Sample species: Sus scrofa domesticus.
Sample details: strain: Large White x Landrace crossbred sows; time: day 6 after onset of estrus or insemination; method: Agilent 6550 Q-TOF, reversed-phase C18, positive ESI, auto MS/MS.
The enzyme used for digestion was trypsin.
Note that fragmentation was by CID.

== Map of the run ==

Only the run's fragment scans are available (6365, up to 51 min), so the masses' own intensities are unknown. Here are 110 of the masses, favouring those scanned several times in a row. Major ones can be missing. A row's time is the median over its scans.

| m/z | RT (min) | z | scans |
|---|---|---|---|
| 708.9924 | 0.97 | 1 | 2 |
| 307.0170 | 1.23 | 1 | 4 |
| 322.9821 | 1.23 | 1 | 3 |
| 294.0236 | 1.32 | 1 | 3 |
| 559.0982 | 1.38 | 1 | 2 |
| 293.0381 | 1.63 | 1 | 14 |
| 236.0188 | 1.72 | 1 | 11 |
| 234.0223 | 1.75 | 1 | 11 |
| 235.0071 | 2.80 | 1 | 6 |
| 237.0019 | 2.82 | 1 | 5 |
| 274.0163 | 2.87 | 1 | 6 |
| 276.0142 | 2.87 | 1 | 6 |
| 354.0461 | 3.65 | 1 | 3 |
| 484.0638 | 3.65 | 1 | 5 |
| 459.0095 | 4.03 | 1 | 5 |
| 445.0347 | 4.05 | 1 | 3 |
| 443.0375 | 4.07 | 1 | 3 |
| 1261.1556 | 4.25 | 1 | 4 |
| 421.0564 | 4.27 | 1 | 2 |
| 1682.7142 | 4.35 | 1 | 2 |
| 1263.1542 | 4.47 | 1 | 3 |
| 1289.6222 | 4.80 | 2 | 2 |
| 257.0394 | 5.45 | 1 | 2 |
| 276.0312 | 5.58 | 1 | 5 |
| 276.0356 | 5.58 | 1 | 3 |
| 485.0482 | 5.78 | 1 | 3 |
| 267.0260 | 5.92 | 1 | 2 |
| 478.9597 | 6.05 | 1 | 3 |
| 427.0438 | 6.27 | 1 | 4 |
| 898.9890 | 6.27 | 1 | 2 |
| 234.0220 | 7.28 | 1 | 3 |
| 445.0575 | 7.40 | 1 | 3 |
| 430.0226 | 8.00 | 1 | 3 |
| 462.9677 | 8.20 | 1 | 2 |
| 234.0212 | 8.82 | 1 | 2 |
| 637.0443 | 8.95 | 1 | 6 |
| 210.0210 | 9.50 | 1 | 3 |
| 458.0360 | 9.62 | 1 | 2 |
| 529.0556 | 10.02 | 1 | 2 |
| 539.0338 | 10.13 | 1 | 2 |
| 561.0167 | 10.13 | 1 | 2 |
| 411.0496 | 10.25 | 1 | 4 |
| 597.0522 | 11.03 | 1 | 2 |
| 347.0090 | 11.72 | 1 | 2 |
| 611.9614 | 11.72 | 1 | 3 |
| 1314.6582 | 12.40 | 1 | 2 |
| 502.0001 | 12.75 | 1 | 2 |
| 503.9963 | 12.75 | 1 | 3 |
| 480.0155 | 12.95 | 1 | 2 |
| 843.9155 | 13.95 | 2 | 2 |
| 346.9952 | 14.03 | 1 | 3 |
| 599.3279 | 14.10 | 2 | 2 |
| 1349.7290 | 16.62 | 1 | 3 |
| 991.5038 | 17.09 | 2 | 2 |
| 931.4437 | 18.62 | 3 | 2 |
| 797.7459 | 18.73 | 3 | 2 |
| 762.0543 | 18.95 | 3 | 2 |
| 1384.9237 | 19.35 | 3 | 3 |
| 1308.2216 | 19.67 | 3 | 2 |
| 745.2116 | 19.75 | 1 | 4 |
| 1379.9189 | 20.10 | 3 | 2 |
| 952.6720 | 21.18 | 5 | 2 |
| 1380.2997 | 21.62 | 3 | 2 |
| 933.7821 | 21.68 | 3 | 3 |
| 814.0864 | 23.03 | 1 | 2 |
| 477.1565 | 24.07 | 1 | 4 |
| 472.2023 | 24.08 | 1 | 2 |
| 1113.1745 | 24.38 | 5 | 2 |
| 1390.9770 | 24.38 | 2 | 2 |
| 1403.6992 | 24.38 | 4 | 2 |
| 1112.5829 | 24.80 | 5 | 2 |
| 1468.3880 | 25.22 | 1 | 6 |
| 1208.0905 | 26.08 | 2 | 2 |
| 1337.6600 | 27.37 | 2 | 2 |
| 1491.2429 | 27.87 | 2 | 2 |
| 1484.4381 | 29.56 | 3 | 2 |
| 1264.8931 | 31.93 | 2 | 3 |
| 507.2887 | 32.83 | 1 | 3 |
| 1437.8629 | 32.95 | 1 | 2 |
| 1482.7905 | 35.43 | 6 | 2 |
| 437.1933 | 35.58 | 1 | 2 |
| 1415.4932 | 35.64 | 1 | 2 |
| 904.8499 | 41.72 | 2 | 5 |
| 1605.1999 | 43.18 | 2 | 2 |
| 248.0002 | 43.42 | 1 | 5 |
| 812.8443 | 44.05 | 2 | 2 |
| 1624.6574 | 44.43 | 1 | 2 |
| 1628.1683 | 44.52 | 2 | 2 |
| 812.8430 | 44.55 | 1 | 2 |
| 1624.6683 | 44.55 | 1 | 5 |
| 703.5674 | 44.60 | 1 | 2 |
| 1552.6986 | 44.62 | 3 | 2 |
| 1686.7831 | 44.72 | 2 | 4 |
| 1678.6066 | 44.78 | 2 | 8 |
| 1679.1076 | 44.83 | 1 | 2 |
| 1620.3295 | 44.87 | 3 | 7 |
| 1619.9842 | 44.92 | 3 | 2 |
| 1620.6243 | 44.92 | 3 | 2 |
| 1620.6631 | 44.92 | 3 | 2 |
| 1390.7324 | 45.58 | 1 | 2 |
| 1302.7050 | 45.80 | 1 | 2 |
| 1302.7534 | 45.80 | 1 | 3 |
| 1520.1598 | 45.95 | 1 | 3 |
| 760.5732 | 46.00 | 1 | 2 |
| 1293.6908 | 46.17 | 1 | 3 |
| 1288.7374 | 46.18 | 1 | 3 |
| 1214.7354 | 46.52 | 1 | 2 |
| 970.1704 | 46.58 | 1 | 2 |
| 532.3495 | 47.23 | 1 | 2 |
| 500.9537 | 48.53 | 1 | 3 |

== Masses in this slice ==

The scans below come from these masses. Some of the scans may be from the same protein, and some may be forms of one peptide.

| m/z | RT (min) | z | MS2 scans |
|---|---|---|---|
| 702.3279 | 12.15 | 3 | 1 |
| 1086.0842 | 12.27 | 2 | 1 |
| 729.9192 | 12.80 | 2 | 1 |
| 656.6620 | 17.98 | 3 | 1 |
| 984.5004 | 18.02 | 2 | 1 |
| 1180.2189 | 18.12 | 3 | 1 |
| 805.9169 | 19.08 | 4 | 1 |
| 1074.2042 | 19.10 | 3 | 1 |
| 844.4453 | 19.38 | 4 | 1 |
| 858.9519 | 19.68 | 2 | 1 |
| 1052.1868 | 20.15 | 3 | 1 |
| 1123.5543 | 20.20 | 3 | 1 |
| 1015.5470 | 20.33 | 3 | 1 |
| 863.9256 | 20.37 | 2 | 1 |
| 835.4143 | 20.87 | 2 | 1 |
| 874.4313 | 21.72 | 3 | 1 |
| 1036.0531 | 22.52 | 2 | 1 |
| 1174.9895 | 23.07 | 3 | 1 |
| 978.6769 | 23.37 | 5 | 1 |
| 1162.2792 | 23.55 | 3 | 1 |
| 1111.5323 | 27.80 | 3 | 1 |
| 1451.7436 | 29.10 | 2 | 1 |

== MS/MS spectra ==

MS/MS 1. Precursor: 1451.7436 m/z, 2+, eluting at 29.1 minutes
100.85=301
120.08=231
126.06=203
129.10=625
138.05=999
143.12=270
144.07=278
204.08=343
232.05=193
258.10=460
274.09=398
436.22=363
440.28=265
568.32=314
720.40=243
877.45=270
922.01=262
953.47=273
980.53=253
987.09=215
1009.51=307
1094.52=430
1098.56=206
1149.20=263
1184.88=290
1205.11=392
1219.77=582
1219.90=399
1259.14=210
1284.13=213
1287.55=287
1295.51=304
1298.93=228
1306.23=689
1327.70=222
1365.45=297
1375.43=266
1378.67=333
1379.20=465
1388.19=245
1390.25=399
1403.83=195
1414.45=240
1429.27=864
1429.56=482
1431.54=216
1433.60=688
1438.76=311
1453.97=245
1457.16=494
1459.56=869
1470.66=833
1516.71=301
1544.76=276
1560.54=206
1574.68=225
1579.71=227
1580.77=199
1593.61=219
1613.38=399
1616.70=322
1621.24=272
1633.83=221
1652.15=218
Sequence: GIPAAVSAAELQFALQSLEEMGQVSVTR - 60% / TVPPHRRQTSSTTAFQQPSQTHRPR isolated at M+1 - 15% / none of these - 25%
The evidence is split between these peptides.
Source protein: Fibrocystin-L (PKHD1L1, A0A8D0SJH6), if the peptide is right
Annotation under the best match: 120.08: imm. F; 720.40: b9-H2O; 877.45: y8; 953.47: y17-NH3^2; 980.53: b11; 1009.51: y18-H2O^2

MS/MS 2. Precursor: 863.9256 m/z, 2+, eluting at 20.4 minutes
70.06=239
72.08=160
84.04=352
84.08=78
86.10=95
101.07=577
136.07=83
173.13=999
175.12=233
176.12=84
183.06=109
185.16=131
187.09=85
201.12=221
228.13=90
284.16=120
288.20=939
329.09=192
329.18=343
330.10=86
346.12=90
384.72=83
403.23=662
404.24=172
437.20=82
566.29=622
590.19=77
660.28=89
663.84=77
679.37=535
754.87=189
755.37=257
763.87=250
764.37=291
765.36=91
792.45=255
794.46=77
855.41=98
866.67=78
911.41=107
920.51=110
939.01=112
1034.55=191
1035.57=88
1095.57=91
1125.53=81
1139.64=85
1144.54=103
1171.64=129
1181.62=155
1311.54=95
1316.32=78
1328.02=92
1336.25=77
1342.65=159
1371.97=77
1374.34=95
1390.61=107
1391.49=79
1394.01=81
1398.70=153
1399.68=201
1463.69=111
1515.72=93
Sequence: TVQGC[Carbamidomethyl]FNQLLYDIR - 99%
Source protein: Tetraspanin-1 (A0A8D1JIX7)
Annotation: 72.08: imm. V; 84.04: imm. Q-NH3; 86.10: imm. L/I; 101.07: imm. Q; 173.13: a2; 175.12: y1; 201.12: b2; 228.13: internal VQ; 288.20: y2; 329.18: b3; 346.12: internal QGC[Carbamidomethyl]; 403.23: y3; 566.29: y4; 679.37: y5; 754.87: y12-H2O^2; 755.37: y12-NH3^2; 763.87: y12^2; 764.37: y12^2+i; 792.45: y6; 855.41: precursor-NH3^2; 920.51: y7; 1034.55: y8; 1144.54: b10-NH3; 1181.62: y9; 1398.70: y11

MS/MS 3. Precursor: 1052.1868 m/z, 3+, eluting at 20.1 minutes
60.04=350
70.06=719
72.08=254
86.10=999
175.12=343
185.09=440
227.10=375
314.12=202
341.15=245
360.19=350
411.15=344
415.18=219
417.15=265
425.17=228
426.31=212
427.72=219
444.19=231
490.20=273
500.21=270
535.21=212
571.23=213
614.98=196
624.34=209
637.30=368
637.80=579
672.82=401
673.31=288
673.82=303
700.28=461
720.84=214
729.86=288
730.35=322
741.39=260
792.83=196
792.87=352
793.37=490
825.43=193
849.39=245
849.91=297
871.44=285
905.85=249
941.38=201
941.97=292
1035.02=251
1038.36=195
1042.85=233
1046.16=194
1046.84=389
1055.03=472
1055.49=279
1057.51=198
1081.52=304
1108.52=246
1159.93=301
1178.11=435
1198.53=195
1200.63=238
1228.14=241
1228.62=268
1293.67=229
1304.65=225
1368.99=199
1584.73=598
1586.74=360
Sequence: SPEEGAETPVYLALLPSDAEGPHGQFVTDK - 35% / SPEEGAETPVYLALLPSDAEGPHGQFVSEK - 25% / none of these - 40%
The evidence is split between these peptides.
Source protein: Carbonyl reductase (NADPH) (CBR1, A0A8D0RR89), if the peptide is right
Annotation under the best match: 60.04: a1; 70.06: imm. P; 86.10: imm. L/I; 185.09: b2; 360.19: y6-H2O^2; 425.17: b4-H2O; 571.23: b6; 700.28: b7; 792.87: y15^2; 793.37: y15^2+i; 1046.16: precursor-H2O^3; 1228.14: y23^2; 1584.73: y15

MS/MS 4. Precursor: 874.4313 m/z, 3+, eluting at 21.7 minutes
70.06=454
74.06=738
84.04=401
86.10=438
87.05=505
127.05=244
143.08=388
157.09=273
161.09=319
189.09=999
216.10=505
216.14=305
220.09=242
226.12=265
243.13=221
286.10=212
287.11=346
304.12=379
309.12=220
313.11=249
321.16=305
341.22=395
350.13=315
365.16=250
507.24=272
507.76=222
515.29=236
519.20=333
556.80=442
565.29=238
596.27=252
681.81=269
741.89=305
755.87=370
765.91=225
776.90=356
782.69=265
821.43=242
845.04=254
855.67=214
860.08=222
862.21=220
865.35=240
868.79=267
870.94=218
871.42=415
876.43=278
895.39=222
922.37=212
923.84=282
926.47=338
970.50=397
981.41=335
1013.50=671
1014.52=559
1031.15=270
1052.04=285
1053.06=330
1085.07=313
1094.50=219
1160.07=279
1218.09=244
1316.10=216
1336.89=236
Sequence: TSDSQYDALITSNLVPMYEAFKK - 90%
Source protein: Ectonucleotide pyrophosphatase/phosphodiesterase family member 3 (ENPP3, K7GMV8)
Annotation: 70.06: imm. P; 74.06: y1^2; 86.10: imm. L/I; 161.09: a2; 189.09: b2; 286.10: b3-H2O; 304.12: b3; 519.20: b5; 556.80: y9^2; 755.87: y13-NH3^2; 970.50: y17^2; 981.41: b9; 1013.50: y8; 1052.04: y18^2; 1094.50: b10

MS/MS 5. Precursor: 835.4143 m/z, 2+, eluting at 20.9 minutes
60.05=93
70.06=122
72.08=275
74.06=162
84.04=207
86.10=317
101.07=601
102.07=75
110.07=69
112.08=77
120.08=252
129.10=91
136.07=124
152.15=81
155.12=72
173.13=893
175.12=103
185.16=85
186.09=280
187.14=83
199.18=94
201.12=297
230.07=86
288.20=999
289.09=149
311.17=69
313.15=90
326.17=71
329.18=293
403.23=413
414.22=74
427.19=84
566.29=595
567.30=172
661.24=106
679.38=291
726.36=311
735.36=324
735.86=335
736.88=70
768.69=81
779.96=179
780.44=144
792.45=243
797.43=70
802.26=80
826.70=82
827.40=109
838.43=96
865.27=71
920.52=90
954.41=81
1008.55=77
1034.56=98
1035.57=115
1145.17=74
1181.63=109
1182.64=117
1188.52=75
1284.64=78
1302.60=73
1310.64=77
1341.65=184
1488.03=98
Against scan 2, the neutral mass is about 57.02 Da lighter. Recurring here: scan 2's y2, y3, y4, y5, y6, y7, y8 and y9. Shifted by that mass, divided by the ion's charge: that scan's y11 to 1341.65, y12^2 to 735.36.
Sequence: TVQGCFNQLLYDIR - 99%
Source protein: Tetraspanin-1 (A0A8D1JIX7)
Annotation: 72.08: imm. V; 74.06: a1; 84.04: imm. Q-NH3; 86.10: imm. L/I; 101.07: imm. Q; 102.07: imm. Q+i; 120.08: imm. F; 173.13: a2; 175.12: y1; 186.09: internal QG; 201.12: b2; 288.20: y2; 311.17: b3-H2O; 329.18: b3; 403.23: y3; 566.29: y4; 679.38: y5; 726.36: y12-H2O^2; 735.36: y12^2; 735.86: y12^2+i; 792.45: y6; 920.52: y7; 1034.56: y8; 1035.57: y8+i; 1181.63: y9; 1182.64: y9+i; 1284.64: y10; 1341.65: y11

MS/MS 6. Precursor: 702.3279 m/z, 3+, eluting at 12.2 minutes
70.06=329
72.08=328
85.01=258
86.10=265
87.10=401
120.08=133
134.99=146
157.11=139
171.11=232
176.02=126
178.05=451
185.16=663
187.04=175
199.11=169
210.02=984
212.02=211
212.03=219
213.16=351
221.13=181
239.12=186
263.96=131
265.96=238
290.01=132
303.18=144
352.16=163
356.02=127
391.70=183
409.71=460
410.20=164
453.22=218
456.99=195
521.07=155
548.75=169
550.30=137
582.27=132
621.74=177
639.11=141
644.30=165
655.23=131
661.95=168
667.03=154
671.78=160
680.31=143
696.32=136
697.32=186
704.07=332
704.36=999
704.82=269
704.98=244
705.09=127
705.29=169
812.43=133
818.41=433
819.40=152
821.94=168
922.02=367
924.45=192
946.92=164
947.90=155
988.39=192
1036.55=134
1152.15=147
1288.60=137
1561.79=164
Sequence: VISDSHGDIFESPTTSEQR - 90%
Source protein: Lipopolysaccharide-responsive and beige-like anchor protein (LRBA, A0A0B8RTI4)
Annotation: 70.06: imm. P; 72.08: imm. V; 86.10: imm. L/I; 120.08: imm. F; 185.16: a2; 213.16: b2; 303.18: y2; 409.71: y7^2; 453.22: y8^2; 582.27: y10-H2O^2; 644.30: b12^2; 696.32: b7; 818.41: y7; 924.45: b9; 946.92: y17^2

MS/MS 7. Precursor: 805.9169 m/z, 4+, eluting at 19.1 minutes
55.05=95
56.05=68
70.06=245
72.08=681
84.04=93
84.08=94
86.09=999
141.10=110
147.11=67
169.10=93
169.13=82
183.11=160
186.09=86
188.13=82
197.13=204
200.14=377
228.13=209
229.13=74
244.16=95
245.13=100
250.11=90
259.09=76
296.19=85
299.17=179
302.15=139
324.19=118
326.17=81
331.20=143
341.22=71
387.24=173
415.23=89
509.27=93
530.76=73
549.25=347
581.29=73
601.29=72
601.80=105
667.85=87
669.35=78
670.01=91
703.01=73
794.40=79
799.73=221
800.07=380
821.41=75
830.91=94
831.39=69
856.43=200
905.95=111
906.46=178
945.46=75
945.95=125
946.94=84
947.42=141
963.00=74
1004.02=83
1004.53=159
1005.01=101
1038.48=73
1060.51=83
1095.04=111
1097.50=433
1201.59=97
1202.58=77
Sequence: MKEIAEAYLGHPVSNAVITVPAYFNDSQR - 60% / none of these - 40%
Source protein: Heat shock 70 kDa protein 1B (HSPA1B, Q6S4N2), if the peptide is right
Annotation: 70.06: imm. P; 72.08: imm. V; 84.08: imm. K-NH3; 86.09: imm. L/I; 549.25: y9^2; 856.43: b16^2; 905.95: b17^2; 906.46: b17^2+i; 1004.02: b19-H2O^2; 1004.53: b19-NH3^2; 1097.50: y9

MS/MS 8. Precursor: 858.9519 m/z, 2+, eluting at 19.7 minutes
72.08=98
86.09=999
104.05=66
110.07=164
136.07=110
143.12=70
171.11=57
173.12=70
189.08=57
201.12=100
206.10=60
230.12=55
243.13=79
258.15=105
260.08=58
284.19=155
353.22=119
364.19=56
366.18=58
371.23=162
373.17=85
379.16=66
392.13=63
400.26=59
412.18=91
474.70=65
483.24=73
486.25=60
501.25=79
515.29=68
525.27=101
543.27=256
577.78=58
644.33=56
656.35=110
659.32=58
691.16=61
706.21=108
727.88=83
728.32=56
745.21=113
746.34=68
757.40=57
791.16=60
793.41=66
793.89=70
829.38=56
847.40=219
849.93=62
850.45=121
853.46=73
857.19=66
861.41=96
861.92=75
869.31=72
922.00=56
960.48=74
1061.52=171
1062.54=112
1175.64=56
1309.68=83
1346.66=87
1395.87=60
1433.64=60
Sequence: LGISGDITLTSASHTMI - 99%
Source protein: Galectin (A0A8D1CPB2)
Annotation: 86.09: imm. L/I; 104.05: imm. M; 143.12: a2; 171.11: b2; 260.08: internal SGD; 284.19: b3; 353.22: b4-H2O; 364.19: y3; 371.23: b4; 373.17: internal ISGD; 483.24: y4-H2O; 501.25: y4; 525.27: b6-H2O; 543.27: b6; 656.35: b7; 659.32: y6; 727.88: b15^2; 746.34: y7; 757.40: b8; 793.41: b16^2; 829.38: y8-H2O; 847.40: y8; 849.93: precursor-H2O^2; 960.48: y9; 1061.52: y10; 1346.66: y13

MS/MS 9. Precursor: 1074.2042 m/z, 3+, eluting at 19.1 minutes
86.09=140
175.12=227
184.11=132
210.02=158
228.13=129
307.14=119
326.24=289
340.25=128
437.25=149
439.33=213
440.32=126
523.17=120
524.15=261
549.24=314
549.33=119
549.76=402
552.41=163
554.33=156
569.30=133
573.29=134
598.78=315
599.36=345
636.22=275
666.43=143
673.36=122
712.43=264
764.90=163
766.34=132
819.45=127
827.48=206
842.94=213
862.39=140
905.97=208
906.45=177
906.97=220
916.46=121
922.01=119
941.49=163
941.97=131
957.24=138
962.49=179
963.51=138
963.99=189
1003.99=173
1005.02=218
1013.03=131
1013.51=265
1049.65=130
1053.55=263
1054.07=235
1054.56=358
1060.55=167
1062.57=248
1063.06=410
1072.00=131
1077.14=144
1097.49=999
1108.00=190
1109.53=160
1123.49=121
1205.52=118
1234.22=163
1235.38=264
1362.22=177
Sequence: MKEIAEAYLGHPVSNAVITVPAYFNDSQR - 60% / none of these - 40%
Source protein: Heat shock 70 kDa protein 1B (HSPA1B, Q6S4N2), if the peptide is right
Annotation: 86.09: imm. L/I; 175.12: y1; 549.24: y9^2; 598.78: y10^2; 766.34: y6; 905.97: b17^2; 962.49: b18^2; 1003.99: b19-H2O^2; 1013.03: b19^2; 1053.55: b20-H2O^2; 1054.07: b20-NH3^2; 1062.57: b20^2; 1097.49: y9

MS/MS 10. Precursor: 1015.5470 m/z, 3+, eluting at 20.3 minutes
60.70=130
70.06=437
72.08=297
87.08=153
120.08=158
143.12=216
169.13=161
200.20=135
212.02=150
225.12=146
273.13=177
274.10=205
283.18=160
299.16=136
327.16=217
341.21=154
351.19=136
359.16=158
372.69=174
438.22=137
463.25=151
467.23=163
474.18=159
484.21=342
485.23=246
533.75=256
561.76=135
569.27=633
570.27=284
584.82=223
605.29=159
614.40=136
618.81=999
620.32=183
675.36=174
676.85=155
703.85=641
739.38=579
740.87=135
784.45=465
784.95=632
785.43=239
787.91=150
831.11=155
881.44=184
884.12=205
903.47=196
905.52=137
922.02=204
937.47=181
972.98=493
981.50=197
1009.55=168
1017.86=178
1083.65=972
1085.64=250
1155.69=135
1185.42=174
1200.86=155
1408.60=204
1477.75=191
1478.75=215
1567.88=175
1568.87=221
Sequence: [Acetyl]-MLREEHEVAVLGAPQTSAPVATTVINIR - 90%
Source protein: Uncharacterized protein (A0A8D1PCL8)
Annotation: 70.06: imm. P; 72.08: imm. V; 327.16: internal PQT; 484.21: b7^2; 533.75: b8^2; 569.27: b9^2; 614.40: y5; 618.81: b10^2; 675.36: b11^2; 703.85: b12^2; 739.38: b13^2; 784.45: y15^2; 784.95: y15^2+i; 787.91: b14^2; 937.47: b17-NH3^2; 972.98: b18-NH3^2; 981.50: b18^2; 1009.55: precursor-H2O^3; 1083.65: y10; 1477.75: b13; 1478.75: b13+i; 1567.88: y15

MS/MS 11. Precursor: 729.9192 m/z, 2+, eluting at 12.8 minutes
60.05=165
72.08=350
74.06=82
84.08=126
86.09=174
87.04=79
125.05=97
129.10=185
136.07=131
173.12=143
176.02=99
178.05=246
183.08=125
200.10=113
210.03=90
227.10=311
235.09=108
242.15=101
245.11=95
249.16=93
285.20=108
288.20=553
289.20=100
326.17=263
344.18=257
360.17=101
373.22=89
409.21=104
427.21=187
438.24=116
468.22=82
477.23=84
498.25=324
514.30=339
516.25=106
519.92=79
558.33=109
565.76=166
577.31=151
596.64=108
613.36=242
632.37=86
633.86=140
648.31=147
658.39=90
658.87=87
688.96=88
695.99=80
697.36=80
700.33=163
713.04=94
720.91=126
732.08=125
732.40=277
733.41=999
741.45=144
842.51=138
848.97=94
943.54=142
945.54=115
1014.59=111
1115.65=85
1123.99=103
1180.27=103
Sequence: [Acetyl]-TTVTATTKVPEIR - 99%
Source protein: RuvB-like helicase (A0A480JT72)
Annotation: 72.08: imm. V; 74.06: imm. T; 84.08: imm. K-NH3; 86.09: imm. L/I; 227.10: b2-H2O; 245.11: b2; 288.20: y2; 326.17: b3-H2O; 344.18: b3; 427.21: b4-H2O; 498.25: b5-H2O; 514.30: y4; 558.33: y10^2; 577.31: b11-H2O^2; 613.36: y5; 633.86: b12-H2O^2; 658.39: y12^2; 720.91: precursor-H2O^2; 842.51: y7; 943.54: y8; 945.54: b9; 1014.59: y9; 1115.65: y10

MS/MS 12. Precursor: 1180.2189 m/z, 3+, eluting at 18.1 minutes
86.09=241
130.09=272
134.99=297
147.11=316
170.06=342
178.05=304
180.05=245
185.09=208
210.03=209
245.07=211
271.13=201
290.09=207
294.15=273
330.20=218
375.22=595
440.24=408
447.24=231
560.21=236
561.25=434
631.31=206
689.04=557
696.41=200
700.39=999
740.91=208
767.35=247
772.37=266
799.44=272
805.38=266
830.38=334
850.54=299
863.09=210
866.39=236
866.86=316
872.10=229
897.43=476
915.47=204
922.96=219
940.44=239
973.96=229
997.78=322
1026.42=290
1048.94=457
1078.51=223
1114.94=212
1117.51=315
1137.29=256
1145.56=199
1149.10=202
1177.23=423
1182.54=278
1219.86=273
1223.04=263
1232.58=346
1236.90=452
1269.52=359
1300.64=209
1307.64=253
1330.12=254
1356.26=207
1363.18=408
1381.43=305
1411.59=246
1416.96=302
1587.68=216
Sequence: TTDKDVMTVSEVTASINSPSEEDSSEVPEVLDK - 60% / none of these - 40%
Source protein: Lipopolysaccharide-responsive and beige-like anchor protein (LRBA, A0A0B8RTI4), if the peptide is right
Annotation: 86.09: imm. L/I; 130.09: y1-NH3; 147.11: y1; 185.09: b2-H2O; 375.22: y3; 561.25: b5; 700.39: y6; 830.38: y15^2; 940.44: b18^2; 1078.51: b10

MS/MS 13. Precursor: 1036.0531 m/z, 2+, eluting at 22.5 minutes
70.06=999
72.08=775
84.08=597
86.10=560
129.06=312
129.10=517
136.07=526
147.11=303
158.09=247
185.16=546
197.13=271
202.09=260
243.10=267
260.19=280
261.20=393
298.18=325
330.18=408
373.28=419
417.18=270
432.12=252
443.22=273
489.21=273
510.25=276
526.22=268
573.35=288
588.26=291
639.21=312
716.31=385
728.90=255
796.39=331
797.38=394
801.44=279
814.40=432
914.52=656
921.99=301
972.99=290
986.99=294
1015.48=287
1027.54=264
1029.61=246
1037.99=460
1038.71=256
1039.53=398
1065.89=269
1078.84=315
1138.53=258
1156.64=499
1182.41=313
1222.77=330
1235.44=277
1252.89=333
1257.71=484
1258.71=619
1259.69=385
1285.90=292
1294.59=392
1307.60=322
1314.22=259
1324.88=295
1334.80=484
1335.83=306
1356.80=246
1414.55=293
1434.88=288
Sequence: IVDNSDAVTEILNNAELLK - 90%
Source protein: 26S proteasome non-ATPase regulatory subunit 5 (PSMD5, A0A4X1UT36)
Annotation: 72.08: imm. V; 84.08: imm. K-NH3; 86.10: imm. L/I; 185.16: a2; 373.28: y3; 573.35: y5; 796.39: b8-H2O; 797.38: b8-NH3; 801.44: y7; 814.40: b8; 914.52: y8; 1027.54: precursor-NH3^2; 1156.64: y10; 1257.71: y11; 1258.71: y11+i; 1356.80: y12

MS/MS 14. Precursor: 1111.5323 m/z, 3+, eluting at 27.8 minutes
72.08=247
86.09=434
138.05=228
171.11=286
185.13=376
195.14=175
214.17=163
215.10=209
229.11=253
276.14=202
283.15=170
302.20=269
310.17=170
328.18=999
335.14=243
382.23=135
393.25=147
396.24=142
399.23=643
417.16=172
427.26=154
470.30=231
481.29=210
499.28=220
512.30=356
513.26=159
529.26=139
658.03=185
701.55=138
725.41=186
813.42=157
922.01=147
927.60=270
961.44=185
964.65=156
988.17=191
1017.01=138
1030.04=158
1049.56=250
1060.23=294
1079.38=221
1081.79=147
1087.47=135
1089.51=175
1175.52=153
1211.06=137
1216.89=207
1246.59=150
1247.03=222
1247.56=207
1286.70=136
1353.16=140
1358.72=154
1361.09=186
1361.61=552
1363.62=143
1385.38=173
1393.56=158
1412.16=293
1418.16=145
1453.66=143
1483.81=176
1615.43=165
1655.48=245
Sequence: VDIVAIN[Deamidated]DPFIDLHYMVYMFQYDSTHGK - 45% / none of these - 55%
Source protein: Glyceraldehyde-3-phosphate dehydrogenase (GAPDH, P00355), if the peptide is right
Annotation: 72.08: imm. V; 86.09: imm. L/I; 310.17: b3-H2O; 328.18: b3; 399.23: internal DIVA; 427.26: b4; 529.26: y5; 1246.59: y20^2; 1361.61: y22^2; 1418.16: y23^2; 1453.66: y24^2

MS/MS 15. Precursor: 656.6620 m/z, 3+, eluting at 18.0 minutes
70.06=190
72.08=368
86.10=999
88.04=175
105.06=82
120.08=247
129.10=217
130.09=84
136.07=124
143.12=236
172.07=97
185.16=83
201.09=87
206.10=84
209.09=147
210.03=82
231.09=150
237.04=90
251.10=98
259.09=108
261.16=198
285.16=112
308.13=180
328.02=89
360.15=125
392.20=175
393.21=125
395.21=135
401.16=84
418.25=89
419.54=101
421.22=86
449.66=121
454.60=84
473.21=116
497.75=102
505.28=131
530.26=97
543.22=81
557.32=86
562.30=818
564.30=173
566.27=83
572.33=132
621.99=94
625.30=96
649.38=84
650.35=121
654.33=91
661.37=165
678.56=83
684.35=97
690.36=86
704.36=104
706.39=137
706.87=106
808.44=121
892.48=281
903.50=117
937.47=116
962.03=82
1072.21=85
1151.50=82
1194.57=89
Sequence: FKSETITEEELVGLMNK - 99%
Source protein: Carbonyl reductase (NADPH) (CBR1, A0A8D0RR89)
Annotation: 72.08: imm. V; 86.10: imm. L/I; 120.08: imm. F; 130.09: y1-NH3; 261.16: y2; 392.20: y3; 395.21: b7-H2O^2; 505.28: y4; 562.30: y5; 654.33: b11^2; 661.37: y6; 706.39: b6; 903.50: y8; 1194.57: b10

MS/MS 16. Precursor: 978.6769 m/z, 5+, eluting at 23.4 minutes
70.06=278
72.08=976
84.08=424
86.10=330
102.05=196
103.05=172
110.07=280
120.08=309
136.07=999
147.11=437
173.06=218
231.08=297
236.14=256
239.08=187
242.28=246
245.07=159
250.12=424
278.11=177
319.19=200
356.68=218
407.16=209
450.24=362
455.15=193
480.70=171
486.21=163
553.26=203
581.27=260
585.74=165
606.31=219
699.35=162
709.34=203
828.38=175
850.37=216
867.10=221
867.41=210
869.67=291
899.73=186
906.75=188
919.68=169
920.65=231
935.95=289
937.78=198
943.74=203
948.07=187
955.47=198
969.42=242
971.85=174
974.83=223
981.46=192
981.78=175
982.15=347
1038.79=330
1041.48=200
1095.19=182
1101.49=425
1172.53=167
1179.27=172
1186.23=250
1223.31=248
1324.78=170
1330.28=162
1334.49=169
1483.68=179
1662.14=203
Sequence: no confident match

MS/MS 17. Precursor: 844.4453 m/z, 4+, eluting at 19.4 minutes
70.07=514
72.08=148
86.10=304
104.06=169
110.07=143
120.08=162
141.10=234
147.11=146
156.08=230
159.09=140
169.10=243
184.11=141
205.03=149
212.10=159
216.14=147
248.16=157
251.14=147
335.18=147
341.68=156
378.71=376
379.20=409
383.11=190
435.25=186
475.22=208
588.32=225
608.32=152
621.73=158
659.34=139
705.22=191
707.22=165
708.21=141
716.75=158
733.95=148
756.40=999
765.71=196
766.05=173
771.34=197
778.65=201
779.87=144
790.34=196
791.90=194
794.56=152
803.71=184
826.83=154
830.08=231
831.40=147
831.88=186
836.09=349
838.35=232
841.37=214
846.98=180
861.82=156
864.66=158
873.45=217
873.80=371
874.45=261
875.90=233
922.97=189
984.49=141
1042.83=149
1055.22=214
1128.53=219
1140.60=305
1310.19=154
Sequence: VLLSLEHGVWAPNLHYHTPNPEIPALQDGR isolated at M+1 - 35% / VLLSLEHGVWAPN[Deamidated]LHYHTPNPEIPALQDGR - 15% / none of these - 50%
Deamidation and a 13C precursor both add about 1 Da.
Source protein: Fatty acid synthase (A0A4X1U8L3), if the peptide is right
Annotation under the best match: 70.07: imm. P; 72.08: imm. V; 86.10: imm. L/I; 378.71: y7^2; 379.20: y7^2+i; 435.25: y8^2; 475.22: y4; 588.32: y5; 659.34: y6; 756.40: y7; 873.45: b23^3; 922.97: y16^2

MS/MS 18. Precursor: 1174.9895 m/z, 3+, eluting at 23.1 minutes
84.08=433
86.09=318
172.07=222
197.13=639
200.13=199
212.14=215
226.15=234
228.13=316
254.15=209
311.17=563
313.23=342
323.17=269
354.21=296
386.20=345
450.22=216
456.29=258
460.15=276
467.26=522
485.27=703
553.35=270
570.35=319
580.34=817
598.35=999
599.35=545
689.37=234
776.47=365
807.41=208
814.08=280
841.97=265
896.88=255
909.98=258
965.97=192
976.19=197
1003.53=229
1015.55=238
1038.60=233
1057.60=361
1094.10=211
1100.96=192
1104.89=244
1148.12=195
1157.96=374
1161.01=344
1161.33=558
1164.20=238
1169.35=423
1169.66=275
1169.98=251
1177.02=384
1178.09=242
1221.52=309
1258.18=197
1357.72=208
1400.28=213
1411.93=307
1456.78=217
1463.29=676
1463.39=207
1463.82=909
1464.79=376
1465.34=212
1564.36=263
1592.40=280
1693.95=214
Sequence: unassigned

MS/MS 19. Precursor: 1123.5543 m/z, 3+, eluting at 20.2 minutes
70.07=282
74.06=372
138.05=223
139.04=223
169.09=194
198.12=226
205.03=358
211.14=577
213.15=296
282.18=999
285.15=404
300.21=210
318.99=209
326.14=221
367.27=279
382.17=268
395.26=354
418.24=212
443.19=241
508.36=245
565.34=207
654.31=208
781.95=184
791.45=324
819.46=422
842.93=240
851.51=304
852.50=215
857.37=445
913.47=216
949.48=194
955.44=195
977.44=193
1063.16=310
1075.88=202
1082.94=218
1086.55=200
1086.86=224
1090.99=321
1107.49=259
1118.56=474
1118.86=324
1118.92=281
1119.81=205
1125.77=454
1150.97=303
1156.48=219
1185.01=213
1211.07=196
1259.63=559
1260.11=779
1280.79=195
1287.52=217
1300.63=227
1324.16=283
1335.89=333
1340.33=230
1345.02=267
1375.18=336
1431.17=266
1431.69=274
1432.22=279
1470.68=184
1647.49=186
Sequence: IPALLNTQPVMDLDYTATDRNPQALEAAQAK - 60% / none of these - 40%
Source protein: Fatty acid synthase (A0A4X1U8L3), if the peptide is right
Annotation: 70.07: imm. P; 211.14: b2; 282.18: b3; 395.26: b4; 443.19: internal PVMD; 508.36: b5; 842.93: y16^2; 851.51: b8; 1211.07: y22^2; 1259.63: y23^2; 1431.17: y26^2; 1432.22: b26-H2O^2

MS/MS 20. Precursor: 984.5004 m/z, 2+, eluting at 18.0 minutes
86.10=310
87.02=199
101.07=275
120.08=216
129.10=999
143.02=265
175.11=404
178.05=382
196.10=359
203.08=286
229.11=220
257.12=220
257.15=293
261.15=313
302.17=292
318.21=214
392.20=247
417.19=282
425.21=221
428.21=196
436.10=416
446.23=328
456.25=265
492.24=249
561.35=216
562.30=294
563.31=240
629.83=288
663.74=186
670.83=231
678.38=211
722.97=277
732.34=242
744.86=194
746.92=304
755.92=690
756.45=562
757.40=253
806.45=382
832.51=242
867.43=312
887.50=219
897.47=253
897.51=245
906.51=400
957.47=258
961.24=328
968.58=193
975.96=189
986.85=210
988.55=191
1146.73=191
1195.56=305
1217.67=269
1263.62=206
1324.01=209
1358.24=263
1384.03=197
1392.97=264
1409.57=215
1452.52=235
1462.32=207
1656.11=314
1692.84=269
Same neutral mass as scan 15, in a different charge state and at about the same time. Recurring here: scan 15's y2, y3 and y5.
Sequence: FKSETITEEELVGLMNK - 90%
Source protein: Carbonyl reductase (NADPH) (CBR1, A0A8D0RR89)
Annotation: 86.10: imm. L/I; 129.10: y1-H2O; 261.15: y2; 392.20: y3; 492.24: b4; 562.30: y5; 1692.84: y15

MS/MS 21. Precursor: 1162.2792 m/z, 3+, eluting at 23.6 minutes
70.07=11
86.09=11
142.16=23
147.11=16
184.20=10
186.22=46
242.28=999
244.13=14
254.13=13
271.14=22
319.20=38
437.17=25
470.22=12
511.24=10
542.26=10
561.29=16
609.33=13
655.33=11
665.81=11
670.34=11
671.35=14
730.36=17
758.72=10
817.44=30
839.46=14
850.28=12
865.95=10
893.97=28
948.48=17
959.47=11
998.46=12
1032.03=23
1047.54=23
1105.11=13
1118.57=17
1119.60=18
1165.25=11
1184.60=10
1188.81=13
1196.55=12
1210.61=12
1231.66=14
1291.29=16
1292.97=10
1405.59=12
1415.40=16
Sequence: STSTVPSHQATVLLFEPSNGSLLAVMDGNVITAK - 90%
Source protein: Ketimine reductase mu-crystallin (CRYM, F1RPC8)
Annotation: 70.07: imm. P; 86.09: imm. L/I; 147.11: y1; 319.20: y3; 655.33: b13^2; 817.44: y8; 893.97: y18^2; 948.48: y9; 1032.03: y20^2; 1047.54: y10; 1118.57: y11; 1210.61: b24-H2O^2; 1231.66: y12

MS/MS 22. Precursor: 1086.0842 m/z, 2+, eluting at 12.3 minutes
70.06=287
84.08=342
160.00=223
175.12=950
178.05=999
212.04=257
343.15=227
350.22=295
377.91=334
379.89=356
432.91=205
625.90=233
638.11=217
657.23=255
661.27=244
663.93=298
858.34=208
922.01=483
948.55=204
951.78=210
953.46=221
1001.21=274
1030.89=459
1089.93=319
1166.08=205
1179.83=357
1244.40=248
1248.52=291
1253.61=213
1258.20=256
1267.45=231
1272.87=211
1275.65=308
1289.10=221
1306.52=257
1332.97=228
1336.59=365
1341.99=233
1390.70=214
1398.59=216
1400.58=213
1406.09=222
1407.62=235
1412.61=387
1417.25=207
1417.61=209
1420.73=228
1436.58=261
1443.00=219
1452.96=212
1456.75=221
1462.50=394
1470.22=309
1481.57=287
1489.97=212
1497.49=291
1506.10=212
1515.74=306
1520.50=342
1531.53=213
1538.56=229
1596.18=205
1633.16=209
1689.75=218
Sequence: none found

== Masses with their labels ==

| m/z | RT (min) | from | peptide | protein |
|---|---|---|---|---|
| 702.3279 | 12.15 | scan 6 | VISDSHGDIFESPTTSEQR | LRBA |
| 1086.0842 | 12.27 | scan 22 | unknown | - |
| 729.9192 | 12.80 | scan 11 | [Acetyl]-TTVTATTKVPEIR | RuvB-like helicase (A0A480JT72) |
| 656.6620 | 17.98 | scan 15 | FKSETITEEELVGLMNK | CBR1 |
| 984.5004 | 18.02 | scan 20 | FKSETITEEELVGLMNK | CBR1 |
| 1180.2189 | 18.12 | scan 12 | TTDKDVMTVSEVTASINSPSEEDSSEVPEVLDK (uncertain) | LRBA, if the peptide is right |
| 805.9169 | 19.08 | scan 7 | MKEIAEAYLGHPVSNAVITVPAYFNDSQR (uncertain) | HSPA1B, if the peptide is right |
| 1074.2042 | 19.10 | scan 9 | MKEIAEAYLGHPVSNAVITVPAYFNDSQR (uncertain) | HSPA1B, if the peptide is right |
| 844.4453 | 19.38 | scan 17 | VLLSLEHGVWAPNLHYHTPNPEIPALQDGR isolated at M+1 (only a guess) | Fatty acid synthase (A0A4X1U8L3), if the peptide is right |
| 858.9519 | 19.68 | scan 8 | LGISGDITLTSASHTMI | Galectin (A0A8D1CPB2) |
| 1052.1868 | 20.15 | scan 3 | SPEEGAETPVYLALLPSDAEGPHGQFVTDK (only a guess) | CBR1, if the peptide is right |
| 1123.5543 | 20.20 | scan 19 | IPALLNTQPVMDLDYTATDRNPQALEAAQAK (uncertain) | Fatty acid synthase (A0A4X1U8L3), if the peptide is right |
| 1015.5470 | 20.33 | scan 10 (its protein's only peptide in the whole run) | [Acetyl]-MLREEHEVAVLGAPQTSAPVATTVINIR | Uncharacterized protein (A0A8D1PCL8) (rests on one peptide) |
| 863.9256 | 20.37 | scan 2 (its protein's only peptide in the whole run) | TVQGC[Carbamidomethyl]FNQLLYDIR | Tetraspanin-1 (A0A8D1JIX7) (rests on one peptide) |
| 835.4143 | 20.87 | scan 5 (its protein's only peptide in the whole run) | TVQGCFNQLLYDIR | Tetraspanin-1 (A0A8D1JIX7) (rests on one peptide) |
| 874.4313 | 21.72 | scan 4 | TSDSQYDALITSNLVPMYEAFKK | ENPP3 |
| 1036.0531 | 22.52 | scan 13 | IVDNSDAVTEILNNAELLK | PSMD5 |
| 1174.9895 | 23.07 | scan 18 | unknown | - |
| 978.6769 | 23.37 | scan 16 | unknown | - |
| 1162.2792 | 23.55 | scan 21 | STSTVPSHQATVLLFEPSNGSLLAVMDGNVITAK | CRYM |
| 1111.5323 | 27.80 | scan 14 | VDIVAIN[Deamidated]DPFIDLHYMVYMFQYDSTHGK (only a guess) | GAPDH, if the peptide is right |
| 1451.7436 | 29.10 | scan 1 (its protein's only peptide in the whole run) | GIPAAVSAAELQFALQSLEEMGQVSVTR (uncertain) | PKHD1L1, if the peptide is right (rests on one peptide) |